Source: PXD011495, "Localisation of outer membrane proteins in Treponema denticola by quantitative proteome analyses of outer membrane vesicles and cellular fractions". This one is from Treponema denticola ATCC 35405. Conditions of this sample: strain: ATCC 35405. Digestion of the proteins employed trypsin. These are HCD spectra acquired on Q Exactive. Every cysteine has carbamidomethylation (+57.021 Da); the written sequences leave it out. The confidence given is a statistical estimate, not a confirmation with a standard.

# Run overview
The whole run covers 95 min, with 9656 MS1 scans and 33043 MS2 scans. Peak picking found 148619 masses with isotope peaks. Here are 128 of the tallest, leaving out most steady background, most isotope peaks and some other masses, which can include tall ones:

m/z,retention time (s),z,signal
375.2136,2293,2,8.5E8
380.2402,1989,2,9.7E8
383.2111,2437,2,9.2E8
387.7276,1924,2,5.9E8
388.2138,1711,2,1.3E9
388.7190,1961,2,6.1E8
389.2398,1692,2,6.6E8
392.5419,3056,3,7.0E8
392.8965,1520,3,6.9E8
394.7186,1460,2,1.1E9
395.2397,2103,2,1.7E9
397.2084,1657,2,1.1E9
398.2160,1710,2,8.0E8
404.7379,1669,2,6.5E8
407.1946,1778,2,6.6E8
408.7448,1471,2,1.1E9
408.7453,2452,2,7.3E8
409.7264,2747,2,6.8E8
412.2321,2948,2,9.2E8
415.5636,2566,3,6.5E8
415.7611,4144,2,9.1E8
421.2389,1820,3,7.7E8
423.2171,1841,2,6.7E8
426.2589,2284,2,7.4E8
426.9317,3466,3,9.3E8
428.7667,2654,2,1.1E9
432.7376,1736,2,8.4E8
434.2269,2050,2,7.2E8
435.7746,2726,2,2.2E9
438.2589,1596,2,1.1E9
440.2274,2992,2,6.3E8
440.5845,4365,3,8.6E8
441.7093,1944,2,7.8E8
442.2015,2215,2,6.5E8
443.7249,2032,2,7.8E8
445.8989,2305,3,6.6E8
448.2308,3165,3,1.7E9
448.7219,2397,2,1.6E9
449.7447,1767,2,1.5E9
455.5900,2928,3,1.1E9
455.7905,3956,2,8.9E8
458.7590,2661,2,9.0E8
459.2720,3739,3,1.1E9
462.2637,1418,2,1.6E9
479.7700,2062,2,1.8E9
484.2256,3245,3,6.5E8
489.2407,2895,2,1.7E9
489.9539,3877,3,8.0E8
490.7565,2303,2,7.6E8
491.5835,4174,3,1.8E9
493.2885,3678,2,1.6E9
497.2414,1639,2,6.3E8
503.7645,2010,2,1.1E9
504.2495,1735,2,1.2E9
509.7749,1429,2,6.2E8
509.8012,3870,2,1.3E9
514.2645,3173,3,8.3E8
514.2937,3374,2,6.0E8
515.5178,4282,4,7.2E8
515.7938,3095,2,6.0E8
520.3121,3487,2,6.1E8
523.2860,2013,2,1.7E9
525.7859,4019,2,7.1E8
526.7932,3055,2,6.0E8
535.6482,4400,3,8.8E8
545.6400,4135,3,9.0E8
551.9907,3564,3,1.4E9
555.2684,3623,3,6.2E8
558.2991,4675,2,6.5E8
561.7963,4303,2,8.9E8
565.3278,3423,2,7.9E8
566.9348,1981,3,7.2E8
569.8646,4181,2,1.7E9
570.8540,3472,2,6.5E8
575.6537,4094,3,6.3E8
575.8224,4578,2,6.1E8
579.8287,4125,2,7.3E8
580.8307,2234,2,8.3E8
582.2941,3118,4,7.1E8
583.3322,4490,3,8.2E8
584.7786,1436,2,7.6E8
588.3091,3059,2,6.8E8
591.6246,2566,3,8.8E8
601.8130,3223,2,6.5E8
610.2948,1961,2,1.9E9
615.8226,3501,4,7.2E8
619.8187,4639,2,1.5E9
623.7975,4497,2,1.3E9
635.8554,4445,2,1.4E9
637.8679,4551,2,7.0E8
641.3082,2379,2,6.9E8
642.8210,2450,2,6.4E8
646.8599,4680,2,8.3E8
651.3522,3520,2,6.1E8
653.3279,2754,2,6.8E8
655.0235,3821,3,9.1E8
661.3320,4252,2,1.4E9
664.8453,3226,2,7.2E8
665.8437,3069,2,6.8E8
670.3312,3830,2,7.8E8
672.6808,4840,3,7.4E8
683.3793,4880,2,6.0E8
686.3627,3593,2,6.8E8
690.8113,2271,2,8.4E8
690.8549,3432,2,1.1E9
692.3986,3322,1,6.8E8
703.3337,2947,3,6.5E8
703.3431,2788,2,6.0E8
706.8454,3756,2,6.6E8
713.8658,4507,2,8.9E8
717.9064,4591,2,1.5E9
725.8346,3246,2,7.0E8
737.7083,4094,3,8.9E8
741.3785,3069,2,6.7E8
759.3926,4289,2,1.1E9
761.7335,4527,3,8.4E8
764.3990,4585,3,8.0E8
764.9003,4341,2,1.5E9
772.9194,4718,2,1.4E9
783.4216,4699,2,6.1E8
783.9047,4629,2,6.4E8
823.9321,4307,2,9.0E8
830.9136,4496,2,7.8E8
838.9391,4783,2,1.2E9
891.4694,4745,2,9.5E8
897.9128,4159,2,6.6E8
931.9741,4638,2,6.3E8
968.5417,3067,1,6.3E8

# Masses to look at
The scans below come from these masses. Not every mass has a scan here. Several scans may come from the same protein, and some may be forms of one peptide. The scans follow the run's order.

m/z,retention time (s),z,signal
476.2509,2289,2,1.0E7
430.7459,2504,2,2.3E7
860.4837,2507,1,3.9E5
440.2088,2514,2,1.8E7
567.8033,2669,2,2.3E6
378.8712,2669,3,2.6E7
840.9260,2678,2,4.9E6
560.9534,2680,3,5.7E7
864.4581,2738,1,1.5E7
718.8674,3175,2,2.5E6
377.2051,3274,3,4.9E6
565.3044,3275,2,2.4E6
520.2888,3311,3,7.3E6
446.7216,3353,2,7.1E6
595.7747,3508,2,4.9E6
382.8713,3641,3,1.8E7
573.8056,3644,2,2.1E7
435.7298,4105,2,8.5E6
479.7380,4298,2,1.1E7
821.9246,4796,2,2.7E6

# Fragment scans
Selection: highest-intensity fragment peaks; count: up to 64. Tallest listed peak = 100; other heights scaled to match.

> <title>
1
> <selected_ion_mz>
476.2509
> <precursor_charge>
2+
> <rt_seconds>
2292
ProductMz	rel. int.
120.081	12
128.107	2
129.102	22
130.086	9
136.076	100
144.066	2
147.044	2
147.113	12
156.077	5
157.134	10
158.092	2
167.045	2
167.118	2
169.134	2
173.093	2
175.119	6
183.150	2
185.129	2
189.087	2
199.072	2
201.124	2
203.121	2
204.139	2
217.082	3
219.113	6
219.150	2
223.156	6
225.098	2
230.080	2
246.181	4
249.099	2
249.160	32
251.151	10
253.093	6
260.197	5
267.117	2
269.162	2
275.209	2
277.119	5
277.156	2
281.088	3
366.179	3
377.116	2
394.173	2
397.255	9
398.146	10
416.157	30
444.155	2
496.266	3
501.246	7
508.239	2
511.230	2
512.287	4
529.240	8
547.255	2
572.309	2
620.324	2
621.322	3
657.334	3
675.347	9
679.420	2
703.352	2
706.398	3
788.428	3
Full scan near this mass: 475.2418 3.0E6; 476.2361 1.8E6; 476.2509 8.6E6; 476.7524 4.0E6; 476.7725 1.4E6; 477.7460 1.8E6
Putative peptide: YIYDHLK
Match confidence: 0.99
From: Glycosyl hydrolase, family 1 (TDE_1882, Q73LI1)
Peak assignments:
ion	m/z
immonium Y	136.076
a2	249.160
internal YDH	416.157
y1-H2O	129.102
y1	147.113
internal HL	251.151
y5	675.347
y1-NH3	130.086
y3	397.255
internal IYDH	529.240
internal HL-CO	223.156
internal DH	253.093
y2	260.197
y4	512.287
internal DHL	366.179
y6	788.428
y5-H2O	657.334
internal DH-CO	225.098
b2	277.156

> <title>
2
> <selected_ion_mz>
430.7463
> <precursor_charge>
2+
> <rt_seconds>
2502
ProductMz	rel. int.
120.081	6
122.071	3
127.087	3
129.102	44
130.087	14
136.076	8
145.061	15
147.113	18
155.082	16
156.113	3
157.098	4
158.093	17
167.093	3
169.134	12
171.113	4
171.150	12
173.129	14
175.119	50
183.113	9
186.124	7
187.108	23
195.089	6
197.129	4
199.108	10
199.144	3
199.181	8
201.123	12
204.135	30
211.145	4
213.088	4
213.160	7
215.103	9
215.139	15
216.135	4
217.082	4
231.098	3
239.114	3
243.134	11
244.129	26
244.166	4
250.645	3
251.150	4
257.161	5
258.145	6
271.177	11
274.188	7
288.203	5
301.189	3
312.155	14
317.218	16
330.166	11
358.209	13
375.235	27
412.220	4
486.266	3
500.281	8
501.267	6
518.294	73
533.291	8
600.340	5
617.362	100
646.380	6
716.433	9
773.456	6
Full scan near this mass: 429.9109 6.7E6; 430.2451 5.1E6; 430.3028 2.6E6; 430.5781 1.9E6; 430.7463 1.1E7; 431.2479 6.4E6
Putative peptide: SGVVE[+14.0157]SLR
Match confidence: 0.90
From: LysM domain protein (TDE_0018, Q73RR7)
Peak assignments:
ion	m/z
y5	617.362
y4	518.294
y1	175.119
internal GV-CO	129.102
y3	375.235
b3	244.129
y1-NH3	158.093
b2	145.061
internal VE[+14.0157]-CO	215.139
internal VE[+14.0157]S-H2O	312.155
internal SL-CO	173.129
y3-NH3	358.209
internal VV-CO	171.150
internal SL	201.123
y2-NH3	271.177
internal VE[+14.0157]S	330.166
internal VE[+14.0157]	243.134
internal SL-H2O	183.113
y6	716.433
y4-H2O	500.281
y4-NH3	501.267
y7	773.456
y2	288.203
y5-NH3	600.340
internal E[+14.0157]S-H2O	213.088
internal GV	157.098
a3	216.135
internal E[+14.0157]S	231.098
internal VV	199.144
y4-H2O 2+	250.645

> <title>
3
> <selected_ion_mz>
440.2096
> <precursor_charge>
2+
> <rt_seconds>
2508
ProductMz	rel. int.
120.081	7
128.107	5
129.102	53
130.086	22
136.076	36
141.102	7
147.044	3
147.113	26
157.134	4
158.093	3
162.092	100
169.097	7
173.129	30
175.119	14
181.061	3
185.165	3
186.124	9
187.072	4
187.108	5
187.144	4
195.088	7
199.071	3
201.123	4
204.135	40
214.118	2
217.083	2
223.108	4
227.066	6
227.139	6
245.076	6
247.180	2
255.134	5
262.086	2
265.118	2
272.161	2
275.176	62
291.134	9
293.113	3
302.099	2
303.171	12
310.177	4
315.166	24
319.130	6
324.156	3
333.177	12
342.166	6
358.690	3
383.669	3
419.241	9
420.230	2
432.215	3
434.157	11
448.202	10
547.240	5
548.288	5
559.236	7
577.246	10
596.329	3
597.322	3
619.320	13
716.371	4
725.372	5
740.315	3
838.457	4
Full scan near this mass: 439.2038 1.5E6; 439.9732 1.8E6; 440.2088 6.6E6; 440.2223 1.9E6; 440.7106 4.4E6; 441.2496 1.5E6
Putative peptide: [+26.0157]-IYEDEGK
Match confidence: 0.90
From: LysM domain protein (TDE_0018, Q73RR7)
Peak assignments:
ion	m/z
a2	275.176
y1-H2O	129.102
y2	204.135
immonium Y	136.076
y1	147.113
y3-H2O	315.166
y1-NH3	130.086
y3	333.177
b2	303.171
y4	448.202
y5	577.246
y2-H2O	186.124
y5-H2O	559.236
internal ED-H2O	227.066
internal ED	245.076
y2-NH3	187.108
b4	547.240
internal EG	187.072
b3	432.215
y6	740.315
internal YE	293.113
internal YE-CO	265.118
internal ED-CO	217.083
internal DEG	302.099

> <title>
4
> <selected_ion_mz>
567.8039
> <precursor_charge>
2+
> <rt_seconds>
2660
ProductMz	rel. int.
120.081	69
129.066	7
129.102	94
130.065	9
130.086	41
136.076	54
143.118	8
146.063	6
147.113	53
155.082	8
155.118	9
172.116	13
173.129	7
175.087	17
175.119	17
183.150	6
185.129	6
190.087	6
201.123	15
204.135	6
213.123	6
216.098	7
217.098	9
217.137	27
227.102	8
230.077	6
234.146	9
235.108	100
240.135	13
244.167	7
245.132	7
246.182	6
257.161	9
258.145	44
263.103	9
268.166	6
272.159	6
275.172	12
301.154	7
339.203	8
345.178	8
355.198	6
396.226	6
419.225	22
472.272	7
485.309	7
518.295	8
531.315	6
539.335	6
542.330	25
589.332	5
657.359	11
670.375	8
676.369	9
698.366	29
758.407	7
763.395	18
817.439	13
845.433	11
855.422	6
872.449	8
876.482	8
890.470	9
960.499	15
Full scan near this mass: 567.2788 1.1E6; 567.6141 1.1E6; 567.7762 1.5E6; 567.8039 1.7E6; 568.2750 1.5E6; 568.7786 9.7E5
Putative peptide: MLARPEFE[+14.0157]K
Match confidence: 0.90
From: LysM domain protein (TDE_0018, Q73RR7)
Peak assignments:
ion	m/z
y1-H2O	129.102
immonium F	120.081
y1	147.113
y1-NH3	130.086
b6	698.366
a2	217.137
y3-H2O	419.225
a7	817.439
b7	845.433
y7	890.470
a6	670.375
b2	245.132
b4	472.272
y2-H2O	272.159

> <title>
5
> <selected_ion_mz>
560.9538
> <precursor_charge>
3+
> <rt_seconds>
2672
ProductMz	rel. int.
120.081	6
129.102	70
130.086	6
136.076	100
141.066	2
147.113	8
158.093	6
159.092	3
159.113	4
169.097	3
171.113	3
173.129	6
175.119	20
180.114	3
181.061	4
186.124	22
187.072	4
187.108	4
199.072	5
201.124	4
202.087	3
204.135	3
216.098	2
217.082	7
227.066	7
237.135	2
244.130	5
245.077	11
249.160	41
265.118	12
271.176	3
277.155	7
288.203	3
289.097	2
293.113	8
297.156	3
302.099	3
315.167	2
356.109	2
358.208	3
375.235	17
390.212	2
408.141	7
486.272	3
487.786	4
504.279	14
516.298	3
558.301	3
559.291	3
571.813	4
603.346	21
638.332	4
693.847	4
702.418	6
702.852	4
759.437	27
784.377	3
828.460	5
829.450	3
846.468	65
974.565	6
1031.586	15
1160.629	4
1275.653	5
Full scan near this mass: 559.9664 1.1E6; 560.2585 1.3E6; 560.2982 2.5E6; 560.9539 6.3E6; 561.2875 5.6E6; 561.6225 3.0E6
Compared with scan 2, this peptide measures about 820.36 Da heavier. Shared peaks include that scan's y1, y2 and y3.
Putative peptide: IYEDEGKSGVVESLR
Match confidence: 0.99
From: LysM domain protein (TDE_0018, Q73RR7)
Peak assignments:
ion	m/z
immonium Y	136.076
y8	846.468
a2	249.160
y7	759.437
internal GK	186.124
y5	603.346
y1	175.119
y3	375.235
y10	1031.586
y4	504.279
internal YE-CO	265.118
internal ED	245.077
internal YE	293.113
internal ED-H2O	227.066
internal ES	217.082
b2	277.155
internal YED	408.141
y6	702.418
y9	974.565
internal SL-CO	173.129
y1-NH3	158.093
y8-H2O	828.460
internal ES-H2O	199.072
y4-NH3 2+	244.130
y12	1275.653
internal SL	201.124
y11	1160.629
y13-H2O 2+	693.847
y13 2+	702.852
y9 2+	487.786
y11-H2O 2+	571.813
y12 2+	638.332
internal EG	187.072
y10 2+	516.298
y2	288.203
y8-NH3	829.450
y2-NH3	271.176
internal EGK-H2O	297.156
y3-NH3	358.208
internal DEG	302.099
y4-H2O	486.272
internal EGK	315.167

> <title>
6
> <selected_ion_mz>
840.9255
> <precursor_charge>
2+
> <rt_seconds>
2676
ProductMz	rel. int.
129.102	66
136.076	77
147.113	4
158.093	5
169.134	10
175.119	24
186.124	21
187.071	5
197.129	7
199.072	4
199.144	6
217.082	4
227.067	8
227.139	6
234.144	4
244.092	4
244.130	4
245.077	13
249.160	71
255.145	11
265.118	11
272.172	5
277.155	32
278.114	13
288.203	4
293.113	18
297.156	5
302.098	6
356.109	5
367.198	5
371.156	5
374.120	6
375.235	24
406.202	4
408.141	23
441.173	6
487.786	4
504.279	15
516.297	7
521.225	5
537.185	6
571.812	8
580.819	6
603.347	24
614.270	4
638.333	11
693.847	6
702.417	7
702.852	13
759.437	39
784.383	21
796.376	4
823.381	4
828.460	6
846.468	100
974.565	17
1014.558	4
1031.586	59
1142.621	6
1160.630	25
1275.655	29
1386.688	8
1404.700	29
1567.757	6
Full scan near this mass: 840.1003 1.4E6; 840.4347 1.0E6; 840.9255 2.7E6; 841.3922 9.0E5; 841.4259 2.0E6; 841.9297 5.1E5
Same neutral mass as scan 5, in a different charge state and at about the same time. The peaks in common include scan 5's y9, y9 2+, y10, y10 2+, y11, y12, y12 2+ and y13 2+.
Putative peptide: IYEDEGKSGVVESLR
Match confidence: 0.99
From: LysM domain protein (TDE_0018, Q73RR7)
Peak assignments:
ion	m/z
y8	846.468
immonium Y	136.076
a2	249.160
y10	1031.586
y7	759.437
b2	277.155
y13	1404.700
y12	1275.655
y11	1160.630
y3	375.235
y5	603.347
y1	175.119
internal YED	408.141
internal GK	186.124
y14 2+	784.383
internal YE	293.113
y9	974.565
y4	504.279
internal ED	245.077
y13 2+	702.852
internal YE-CO	265.118
y12 2+	638.333
y13-H2O	1386.688
internal ED-H2O	227.067
y11-H2O 2+	571.812
y6	702.417
y10 2+	516.297
y13-H2O 2+	693.847
y11 2+	580.819
internal VV	199.144
internal YEDE	537.185
internal EDE	374.120
y8-H2O	828.460
y14	1567.757
y11-H2O	1142.621
internal DEG	302.098
b4	521.225
internal EG	187.071
y1-NH3	158.093
internal EDE-H2O	356.109
internal ES	217.082
y9 2+	487.786
internal ES-H2O	199.072
y2	288.203
b3	406.202
internal SGV	244.130
y10-NH3	1014.558

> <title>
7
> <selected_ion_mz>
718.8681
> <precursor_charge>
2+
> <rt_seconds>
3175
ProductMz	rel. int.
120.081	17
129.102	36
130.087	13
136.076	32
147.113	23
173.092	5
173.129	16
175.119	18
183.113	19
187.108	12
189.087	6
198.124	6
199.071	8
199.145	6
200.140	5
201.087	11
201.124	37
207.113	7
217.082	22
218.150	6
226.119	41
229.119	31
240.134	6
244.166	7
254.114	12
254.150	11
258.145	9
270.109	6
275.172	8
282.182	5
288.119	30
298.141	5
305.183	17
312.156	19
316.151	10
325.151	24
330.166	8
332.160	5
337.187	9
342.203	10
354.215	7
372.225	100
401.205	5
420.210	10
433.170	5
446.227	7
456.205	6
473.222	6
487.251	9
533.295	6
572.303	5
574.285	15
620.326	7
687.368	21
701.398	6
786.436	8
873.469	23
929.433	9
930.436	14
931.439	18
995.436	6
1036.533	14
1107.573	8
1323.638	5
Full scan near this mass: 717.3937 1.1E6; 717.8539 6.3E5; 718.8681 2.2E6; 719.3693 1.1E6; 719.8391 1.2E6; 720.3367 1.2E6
Putative peptide: ISEAYSVLSDPQK
Match confidence: 0.99
From: DnaJ domain protein (TDE_2086, Q73KY1)
Peak assignments:
ion	m/z
y3	372.225
internal PQ	226.119
b2	201.124
y1-H2O	129.102
immonium Y	136.076
internal SEA	288.119
y1	147.113
y8	873.469
internal SE	217.082
y6	687.368
b3-H2O	312.156
b2-H2O	183.113
a2	173.129
y5	574.285
y9	1036.533
y1-NH3	130.087
internal SV	187.108
internal EA	201.087
internal LSD	316.151
y2-NH3	258.145
y4	487.251
y7	786.436
b3	330.166
y2	275.172
internal SE-H2O	199.071
y10	1107.573
y3-H2O	354.215
internal SEA-H2O	270.109
internal PQ-CO	198.124
internal SE-CO	189.087
y12	1323.638
b4	401.205
internal LSD-H2O	298.141
internal EA-CO	173.092

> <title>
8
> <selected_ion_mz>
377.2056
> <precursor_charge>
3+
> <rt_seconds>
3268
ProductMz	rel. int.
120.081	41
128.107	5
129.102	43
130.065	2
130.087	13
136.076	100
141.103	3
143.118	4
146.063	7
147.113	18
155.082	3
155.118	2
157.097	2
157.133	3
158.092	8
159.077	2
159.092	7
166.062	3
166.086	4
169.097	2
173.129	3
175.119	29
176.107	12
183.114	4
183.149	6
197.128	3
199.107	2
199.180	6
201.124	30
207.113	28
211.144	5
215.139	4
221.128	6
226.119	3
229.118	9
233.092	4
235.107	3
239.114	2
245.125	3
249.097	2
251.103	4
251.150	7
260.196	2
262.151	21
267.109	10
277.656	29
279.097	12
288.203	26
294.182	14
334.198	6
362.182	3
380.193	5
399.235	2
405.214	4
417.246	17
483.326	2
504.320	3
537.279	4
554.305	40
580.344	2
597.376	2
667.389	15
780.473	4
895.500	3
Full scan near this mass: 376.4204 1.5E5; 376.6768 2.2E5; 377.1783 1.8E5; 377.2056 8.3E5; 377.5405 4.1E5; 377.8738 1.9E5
Putative peptide: AYDLIHEIR
Match confidence: 0.99
From: Glycosyl hydrolase, family 1 (TDE_1882, Q73LI1)
Peak assignments:
ion	m/z
immonium Y	136.076
y4	554.305
internal DL-CO	201.124
y4 2+	277.656
y1	175.119
a2	207.113
y2	288.203
y3	417.246
y5	667.389
internal YD	279.097
internal HE	267.109
internal DL	229.118
y1-NH3	158.092
internal IH	251.150
y5 2+	334.198
internal IHE	380.193
internal YD-CO	251.103
y4-NH3	537.279
y6	780.473
y7	895.500
internal IHE-H2O	362.182
b2	235.107
internal HE-CO	239.114
internal HE-H2O	249.097
y3-H2O	399.235

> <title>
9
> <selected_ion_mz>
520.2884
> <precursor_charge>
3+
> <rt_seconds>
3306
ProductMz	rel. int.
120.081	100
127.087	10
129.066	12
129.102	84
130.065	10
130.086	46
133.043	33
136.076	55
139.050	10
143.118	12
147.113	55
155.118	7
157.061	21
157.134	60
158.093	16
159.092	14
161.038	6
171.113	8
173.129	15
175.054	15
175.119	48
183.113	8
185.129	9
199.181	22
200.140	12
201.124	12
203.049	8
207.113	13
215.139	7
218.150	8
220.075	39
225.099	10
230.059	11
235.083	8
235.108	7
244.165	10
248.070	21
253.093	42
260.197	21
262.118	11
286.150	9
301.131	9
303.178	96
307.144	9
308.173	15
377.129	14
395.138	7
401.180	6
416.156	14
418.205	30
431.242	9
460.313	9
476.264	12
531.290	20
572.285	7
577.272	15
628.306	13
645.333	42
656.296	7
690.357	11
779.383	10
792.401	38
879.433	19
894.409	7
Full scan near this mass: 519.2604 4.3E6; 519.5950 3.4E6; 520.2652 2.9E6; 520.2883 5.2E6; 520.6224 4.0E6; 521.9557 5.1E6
Putative peptide: AIDHYKEELSLLK
Match confidence: 0.90
From: Glycosyl hydrolase, family 1 (TDE_1882, Q73LI1)
Peak assignments:
ion	m/z
y1-H2O	129.102
a2	157.134
immonium Y	136.076
y1	147.113
y1-NH3	130.086
y2	260.197
y4	460.313
b2	185.129

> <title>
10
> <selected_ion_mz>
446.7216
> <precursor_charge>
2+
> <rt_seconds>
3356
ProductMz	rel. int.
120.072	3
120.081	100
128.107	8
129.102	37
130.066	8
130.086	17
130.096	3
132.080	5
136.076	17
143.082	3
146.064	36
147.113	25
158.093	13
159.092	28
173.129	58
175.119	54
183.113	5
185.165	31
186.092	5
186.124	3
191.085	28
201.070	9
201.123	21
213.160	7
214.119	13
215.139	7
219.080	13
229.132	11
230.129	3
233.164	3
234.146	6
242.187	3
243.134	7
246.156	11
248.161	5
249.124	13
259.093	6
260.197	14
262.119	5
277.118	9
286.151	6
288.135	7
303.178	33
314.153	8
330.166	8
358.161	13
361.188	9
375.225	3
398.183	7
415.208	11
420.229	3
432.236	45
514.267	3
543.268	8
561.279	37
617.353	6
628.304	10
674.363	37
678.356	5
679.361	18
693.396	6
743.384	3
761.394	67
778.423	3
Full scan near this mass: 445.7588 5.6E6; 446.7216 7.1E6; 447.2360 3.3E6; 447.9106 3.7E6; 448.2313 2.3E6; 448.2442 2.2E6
Putative peptide: MSLEWAR
Match confidence: 0.99
From: Glycosyl hydrolase, family 1 (TDE_1882, Q73LI1)
Peak assignments:
ion	m/z
y6	761.394
y1	175.119
y3	432.236
y5	674.363
y4	561.279
immonium W	159.092
a2	191.085
b2	219.080
y1-NH3	158.093
y2-NH3	229.132
y2	246.156
y3-NH3	415.208
b2-H2O	201.070
internal SLE	330.166
y4-H2O	543.268
b3-H2O	314.153
y6-H2O	743.384

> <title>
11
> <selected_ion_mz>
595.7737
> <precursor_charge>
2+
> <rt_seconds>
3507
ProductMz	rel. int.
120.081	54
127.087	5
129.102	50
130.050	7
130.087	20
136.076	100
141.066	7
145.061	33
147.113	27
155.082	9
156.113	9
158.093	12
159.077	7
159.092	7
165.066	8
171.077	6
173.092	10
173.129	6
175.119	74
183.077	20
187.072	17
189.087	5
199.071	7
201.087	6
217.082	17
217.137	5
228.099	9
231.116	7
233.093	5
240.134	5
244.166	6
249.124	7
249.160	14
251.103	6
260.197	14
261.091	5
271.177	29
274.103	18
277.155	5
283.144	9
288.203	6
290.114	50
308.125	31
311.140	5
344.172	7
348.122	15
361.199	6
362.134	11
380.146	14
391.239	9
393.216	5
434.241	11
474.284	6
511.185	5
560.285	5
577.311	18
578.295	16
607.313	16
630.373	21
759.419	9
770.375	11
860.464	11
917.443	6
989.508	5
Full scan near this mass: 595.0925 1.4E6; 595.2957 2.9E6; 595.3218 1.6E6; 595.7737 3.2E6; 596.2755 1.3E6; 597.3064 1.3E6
Putative peptide: SGEFYSEMIK
Match confidence: 0.99
From: Glycosyl hydrolase, family 1 (TDE_1882, Q73LI1)
Peak assignments:
ion	m/z
immonium Y	136.076
immonium F	120.081
y1-H2O	129.102
b2	145.061
y1	147.113
y1-NH3	130.087
b3	274.103
y5	607.313
internal SEM	348.122
internal YSE	380.146
y2	260.197
y6	770.375
internal YSE-H2O	362.134
y3	391.239
y7	917.443
internal YSEM	511.185

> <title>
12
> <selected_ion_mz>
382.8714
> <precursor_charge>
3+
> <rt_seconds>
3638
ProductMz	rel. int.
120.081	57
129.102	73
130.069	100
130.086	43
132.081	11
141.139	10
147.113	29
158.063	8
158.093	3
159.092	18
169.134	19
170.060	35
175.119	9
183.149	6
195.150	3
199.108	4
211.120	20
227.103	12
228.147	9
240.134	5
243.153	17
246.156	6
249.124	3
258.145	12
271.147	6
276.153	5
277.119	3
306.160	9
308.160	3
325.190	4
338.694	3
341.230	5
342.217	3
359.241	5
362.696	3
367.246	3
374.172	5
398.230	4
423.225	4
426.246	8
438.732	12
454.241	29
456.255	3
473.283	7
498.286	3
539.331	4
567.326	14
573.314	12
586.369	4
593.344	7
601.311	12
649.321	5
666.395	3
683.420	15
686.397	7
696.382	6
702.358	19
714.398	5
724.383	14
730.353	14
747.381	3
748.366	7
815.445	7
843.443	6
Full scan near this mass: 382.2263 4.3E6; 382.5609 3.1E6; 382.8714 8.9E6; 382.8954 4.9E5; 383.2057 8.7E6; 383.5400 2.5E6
Putative peptide: [+26.0157]-MLARPEFEK
Match confidence: 0.85
Also possible: another sequence or form (0.15)
From: LysM domain protein (TDE_0018, Q73RR7)
Peak assignments:
ion	m/z
a1	130.069
y1-H2O	129.102
immonium F	120.081
y1-NH3	130.086
y1	147.113
internal ARPE	454.241
a2	243.153
b6	724.383
y2-H2O	258.145
y7 2+	438.732
b1	158.063
b2	271.147
a6	696.382
internal LAR	341.230
y5	649.321
internal PEF	374.172
y2	276.153
y3	423.225
b4	498.286
b6 2+	362.696

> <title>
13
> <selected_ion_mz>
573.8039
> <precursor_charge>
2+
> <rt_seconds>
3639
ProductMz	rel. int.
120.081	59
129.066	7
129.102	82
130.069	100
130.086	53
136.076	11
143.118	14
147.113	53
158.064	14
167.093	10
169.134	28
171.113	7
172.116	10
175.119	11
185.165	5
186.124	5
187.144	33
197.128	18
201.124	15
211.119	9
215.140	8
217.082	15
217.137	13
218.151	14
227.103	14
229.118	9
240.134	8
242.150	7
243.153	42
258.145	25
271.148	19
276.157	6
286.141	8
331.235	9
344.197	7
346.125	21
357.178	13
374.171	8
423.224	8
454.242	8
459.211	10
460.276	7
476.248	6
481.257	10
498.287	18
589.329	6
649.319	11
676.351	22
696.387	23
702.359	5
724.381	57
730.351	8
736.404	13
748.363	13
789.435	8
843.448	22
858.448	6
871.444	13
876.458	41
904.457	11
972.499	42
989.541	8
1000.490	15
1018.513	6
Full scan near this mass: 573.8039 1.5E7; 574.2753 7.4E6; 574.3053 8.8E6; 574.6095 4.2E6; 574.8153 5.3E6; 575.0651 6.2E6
The same neutral mass as scan 12, in a different charge state and at about the same time. Shared peaks include scan 12's b1, b2, b4, b6, y1, y2, y3 and y5.
Putative peptide: [+26.0157]-MLARPEFEK
Match confidence: 0.85
Also possible: another sequence or form (0.15)
From: LysM domain protein (TDE_0018, Q73RR7)
Peak assignments:
ion	m/z
a1	130.069
y1-H2O	129.102
immonium F	120.081
b6	724.381
y1-NH3	130.086
y1	147.113
a2	243.153
a8	972.499
y7	876.458
y2-H2O	258.145
a6	696.387
b2	271.148
b4	498.287
b8	1000.490
internal PE	227.103
b1	158.064
b7	871.444
y5	649.319
b4-NH3	481.257
y8	989.541
y3	423.224
internal PEF	374.171
internal ARPE	454.242
y7-H2O	858.448
y2	276.157

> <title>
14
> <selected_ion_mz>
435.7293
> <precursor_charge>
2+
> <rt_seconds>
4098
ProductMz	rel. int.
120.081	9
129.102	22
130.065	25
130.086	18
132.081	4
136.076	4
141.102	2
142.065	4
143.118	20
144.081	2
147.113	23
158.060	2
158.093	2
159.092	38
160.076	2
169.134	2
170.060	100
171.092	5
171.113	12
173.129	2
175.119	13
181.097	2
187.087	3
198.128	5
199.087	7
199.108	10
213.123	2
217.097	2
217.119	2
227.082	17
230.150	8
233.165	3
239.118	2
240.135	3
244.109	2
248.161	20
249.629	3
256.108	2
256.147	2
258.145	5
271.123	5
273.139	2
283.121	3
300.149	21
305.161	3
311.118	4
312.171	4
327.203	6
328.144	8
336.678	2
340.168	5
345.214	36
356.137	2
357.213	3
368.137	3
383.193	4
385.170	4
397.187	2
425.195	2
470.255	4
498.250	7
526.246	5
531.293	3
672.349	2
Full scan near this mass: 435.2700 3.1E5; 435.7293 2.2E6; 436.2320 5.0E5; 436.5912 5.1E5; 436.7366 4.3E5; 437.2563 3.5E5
Putative peptide: unassigned

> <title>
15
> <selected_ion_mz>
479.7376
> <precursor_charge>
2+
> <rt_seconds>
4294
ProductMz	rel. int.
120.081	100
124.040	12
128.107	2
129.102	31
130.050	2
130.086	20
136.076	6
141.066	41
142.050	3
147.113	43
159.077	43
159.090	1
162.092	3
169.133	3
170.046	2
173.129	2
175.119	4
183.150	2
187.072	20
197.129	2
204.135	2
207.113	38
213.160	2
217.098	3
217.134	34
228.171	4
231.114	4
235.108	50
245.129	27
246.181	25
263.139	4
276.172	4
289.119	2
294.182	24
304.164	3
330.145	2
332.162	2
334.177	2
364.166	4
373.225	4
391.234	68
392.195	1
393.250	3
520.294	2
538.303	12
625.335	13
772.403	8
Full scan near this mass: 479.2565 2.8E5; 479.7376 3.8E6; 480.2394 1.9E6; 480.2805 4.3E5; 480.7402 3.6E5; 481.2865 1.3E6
Putative peptide: GEFSFPFK
Match confidence: 0.99
From: Glycosyl hydrolase, family 1 (TDE_1882, Q73LI1)
Peak assignments:
ion	m/z
immonium F	120.081
y3	391.234
internal FS	235.108
a2	159.077
y1	147.113
internal FS-CO	207.113
internal FP-CO	217.134
y1-H2O	129.102
internal FP	245.129
y2	294.182
y1-NH3	130.086
b2	187.072
y5	625.335
y4	538.303
y6	772.403
y3-H2O	373.225
y2-H2O	276.172
y5-H2O 2+	304.164
internal FS-H2O	217.098
y4-H2O	520.294
internal SFP	332.162
internal FPF	392.195

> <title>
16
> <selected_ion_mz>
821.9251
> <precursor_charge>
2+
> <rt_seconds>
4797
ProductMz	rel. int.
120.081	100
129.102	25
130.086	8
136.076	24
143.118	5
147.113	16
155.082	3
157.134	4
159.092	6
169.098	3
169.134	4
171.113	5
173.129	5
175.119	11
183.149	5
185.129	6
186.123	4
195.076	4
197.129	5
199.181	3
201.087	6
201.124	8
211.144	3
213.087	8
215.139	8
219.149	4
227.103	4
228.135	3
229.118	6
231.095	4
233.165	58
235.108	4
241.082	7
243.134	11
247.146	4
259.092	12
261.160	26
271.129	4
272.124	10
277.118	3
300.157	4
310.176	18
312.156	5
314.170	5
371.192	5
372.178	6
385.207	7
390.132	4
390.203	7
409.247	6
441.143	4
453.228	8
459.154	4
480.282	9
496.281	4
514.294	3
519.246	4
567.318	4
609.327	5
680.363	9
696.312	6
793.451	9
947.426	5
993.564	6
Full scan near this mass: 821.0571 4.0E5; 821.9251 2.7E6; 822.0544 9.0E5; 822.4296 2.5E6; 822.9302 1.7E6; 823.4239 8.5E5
Putative peptide: FLEEMSIIAEAVYK
Match confidence: 0.99
From: HIT domain-containing protein (TDE_0901, Q73P98)
Peak assignments:
ion	m/z
immonium F	120.081
a2	233.165
b2	261.160
y1-H2O	129.102
immonium Y	136.076
y2	310.176
y1	147.113
internal EE	259.092
internal LE	243.134
internal AEA	272.124
y4	480.282
y6	680.363
y7	793.451
internal SI	201.124
y1-NH3	130.086
internal LE-CO	215.139
b3	390.203
internal IAEA	385.207
internal EE-H2O	241.082
internal LEE	372.178
internal AE	201.087
y9	993.564
internal IA	185.129
y3	409.247
y5	609.327
internal SI-CO	173.129
internal AV-CO	143.118
internal AEAV	371.192
internal AV	171.113
internal IAE	314.170
internal IA-CO	157.134
internal EAV	300.157
b4	519.246
internal EEM	390.132

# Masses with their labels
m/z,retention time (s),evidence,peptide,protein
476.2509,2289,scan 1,YIYDHLK,"Glycosyl hydrolase, family 1 (Q73LI1)"
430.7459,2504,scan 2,SGVVE[+14.0157]SLR,LysM domain protein (Q73RR7)
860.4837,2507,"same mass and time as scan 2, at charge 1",SGVVE[+14.0157]SLR,LysM domain protein (Q73RR7)
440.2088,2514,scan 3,[+26.0157]-IYEDEGK,LysM domain protein (Q73RR7)
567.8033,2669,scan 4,MLARPEFE[+14.0157]K,LysM domain protein (Q73RR7)
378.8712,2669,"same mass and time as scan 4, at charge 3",MLARPEFE[+14.0157]K,LysM domain protein (Q73RR7)
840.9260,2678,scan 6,IYEDEGKSGVVESLR,LysM domain protein (Q73RR7)
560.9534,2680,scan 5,IYEDEGKSGVVESLR,LysM domain protein (Q73RR7)
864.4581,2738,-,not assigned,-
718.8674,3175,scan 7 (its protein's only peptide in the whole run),ISEAYSVLSDPQK,DnaJ domain protein (Q73KY1) (rests on one peptide)
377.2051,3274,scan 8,AYDLIHEIR,"Glycosyl hydrolase, family 1 (Q73LI1)"
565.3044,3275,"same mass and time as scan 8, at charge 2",AYDLIHEIR,"Glycosyl hydrolase, family 1 (Q73LI1)"
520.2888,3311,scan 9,AIDHYKEELSLLK,"Glycosyl hydrolase, family 1 (Q73LI1)"
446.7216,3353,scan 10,MSLEWAR,"Glycosyl hydrolase, family 1 (Q73LI1)"
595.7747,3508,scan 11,SGEFYSEMIK,"Glycosyl hydrolase, family 1 (Q73LI1)"
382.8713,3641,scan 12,[+26.0157]-MLARPEFEK,LysM domain protein (Q73RR7)
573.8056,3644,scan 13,[+26.0157]-MLARPEFEK,LysM domain protein (Q73RR7)
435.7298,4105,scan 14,not assigned,-
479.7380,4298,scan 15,GEFSFPFK,"Glycosyl hydrolase, family 1 (Q73LI1)"
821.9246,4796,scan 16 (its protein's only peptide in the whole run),FLEEMSIIAEAVYK,HIT domain-containing protein (Q73P98) (rests on one peptide)

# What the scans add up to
- Scans 1, 8, 9, 10, 11 and 15: 6 peptides of Glycosyl hydrolase, family 1 (TDE_1882, Q73LI1). These scans cover residues 70-76, 88-100, 195-203, 254-261, 343-349 and 397-406 of its 427 residues.
- Scans 2, 3, 4, 5, 6, 12 and 13: 4 peptides of LysM domain protein (TDE_0018, Q73RR7). These scans cover residues 134-142 and 146-160 of its 166 residues.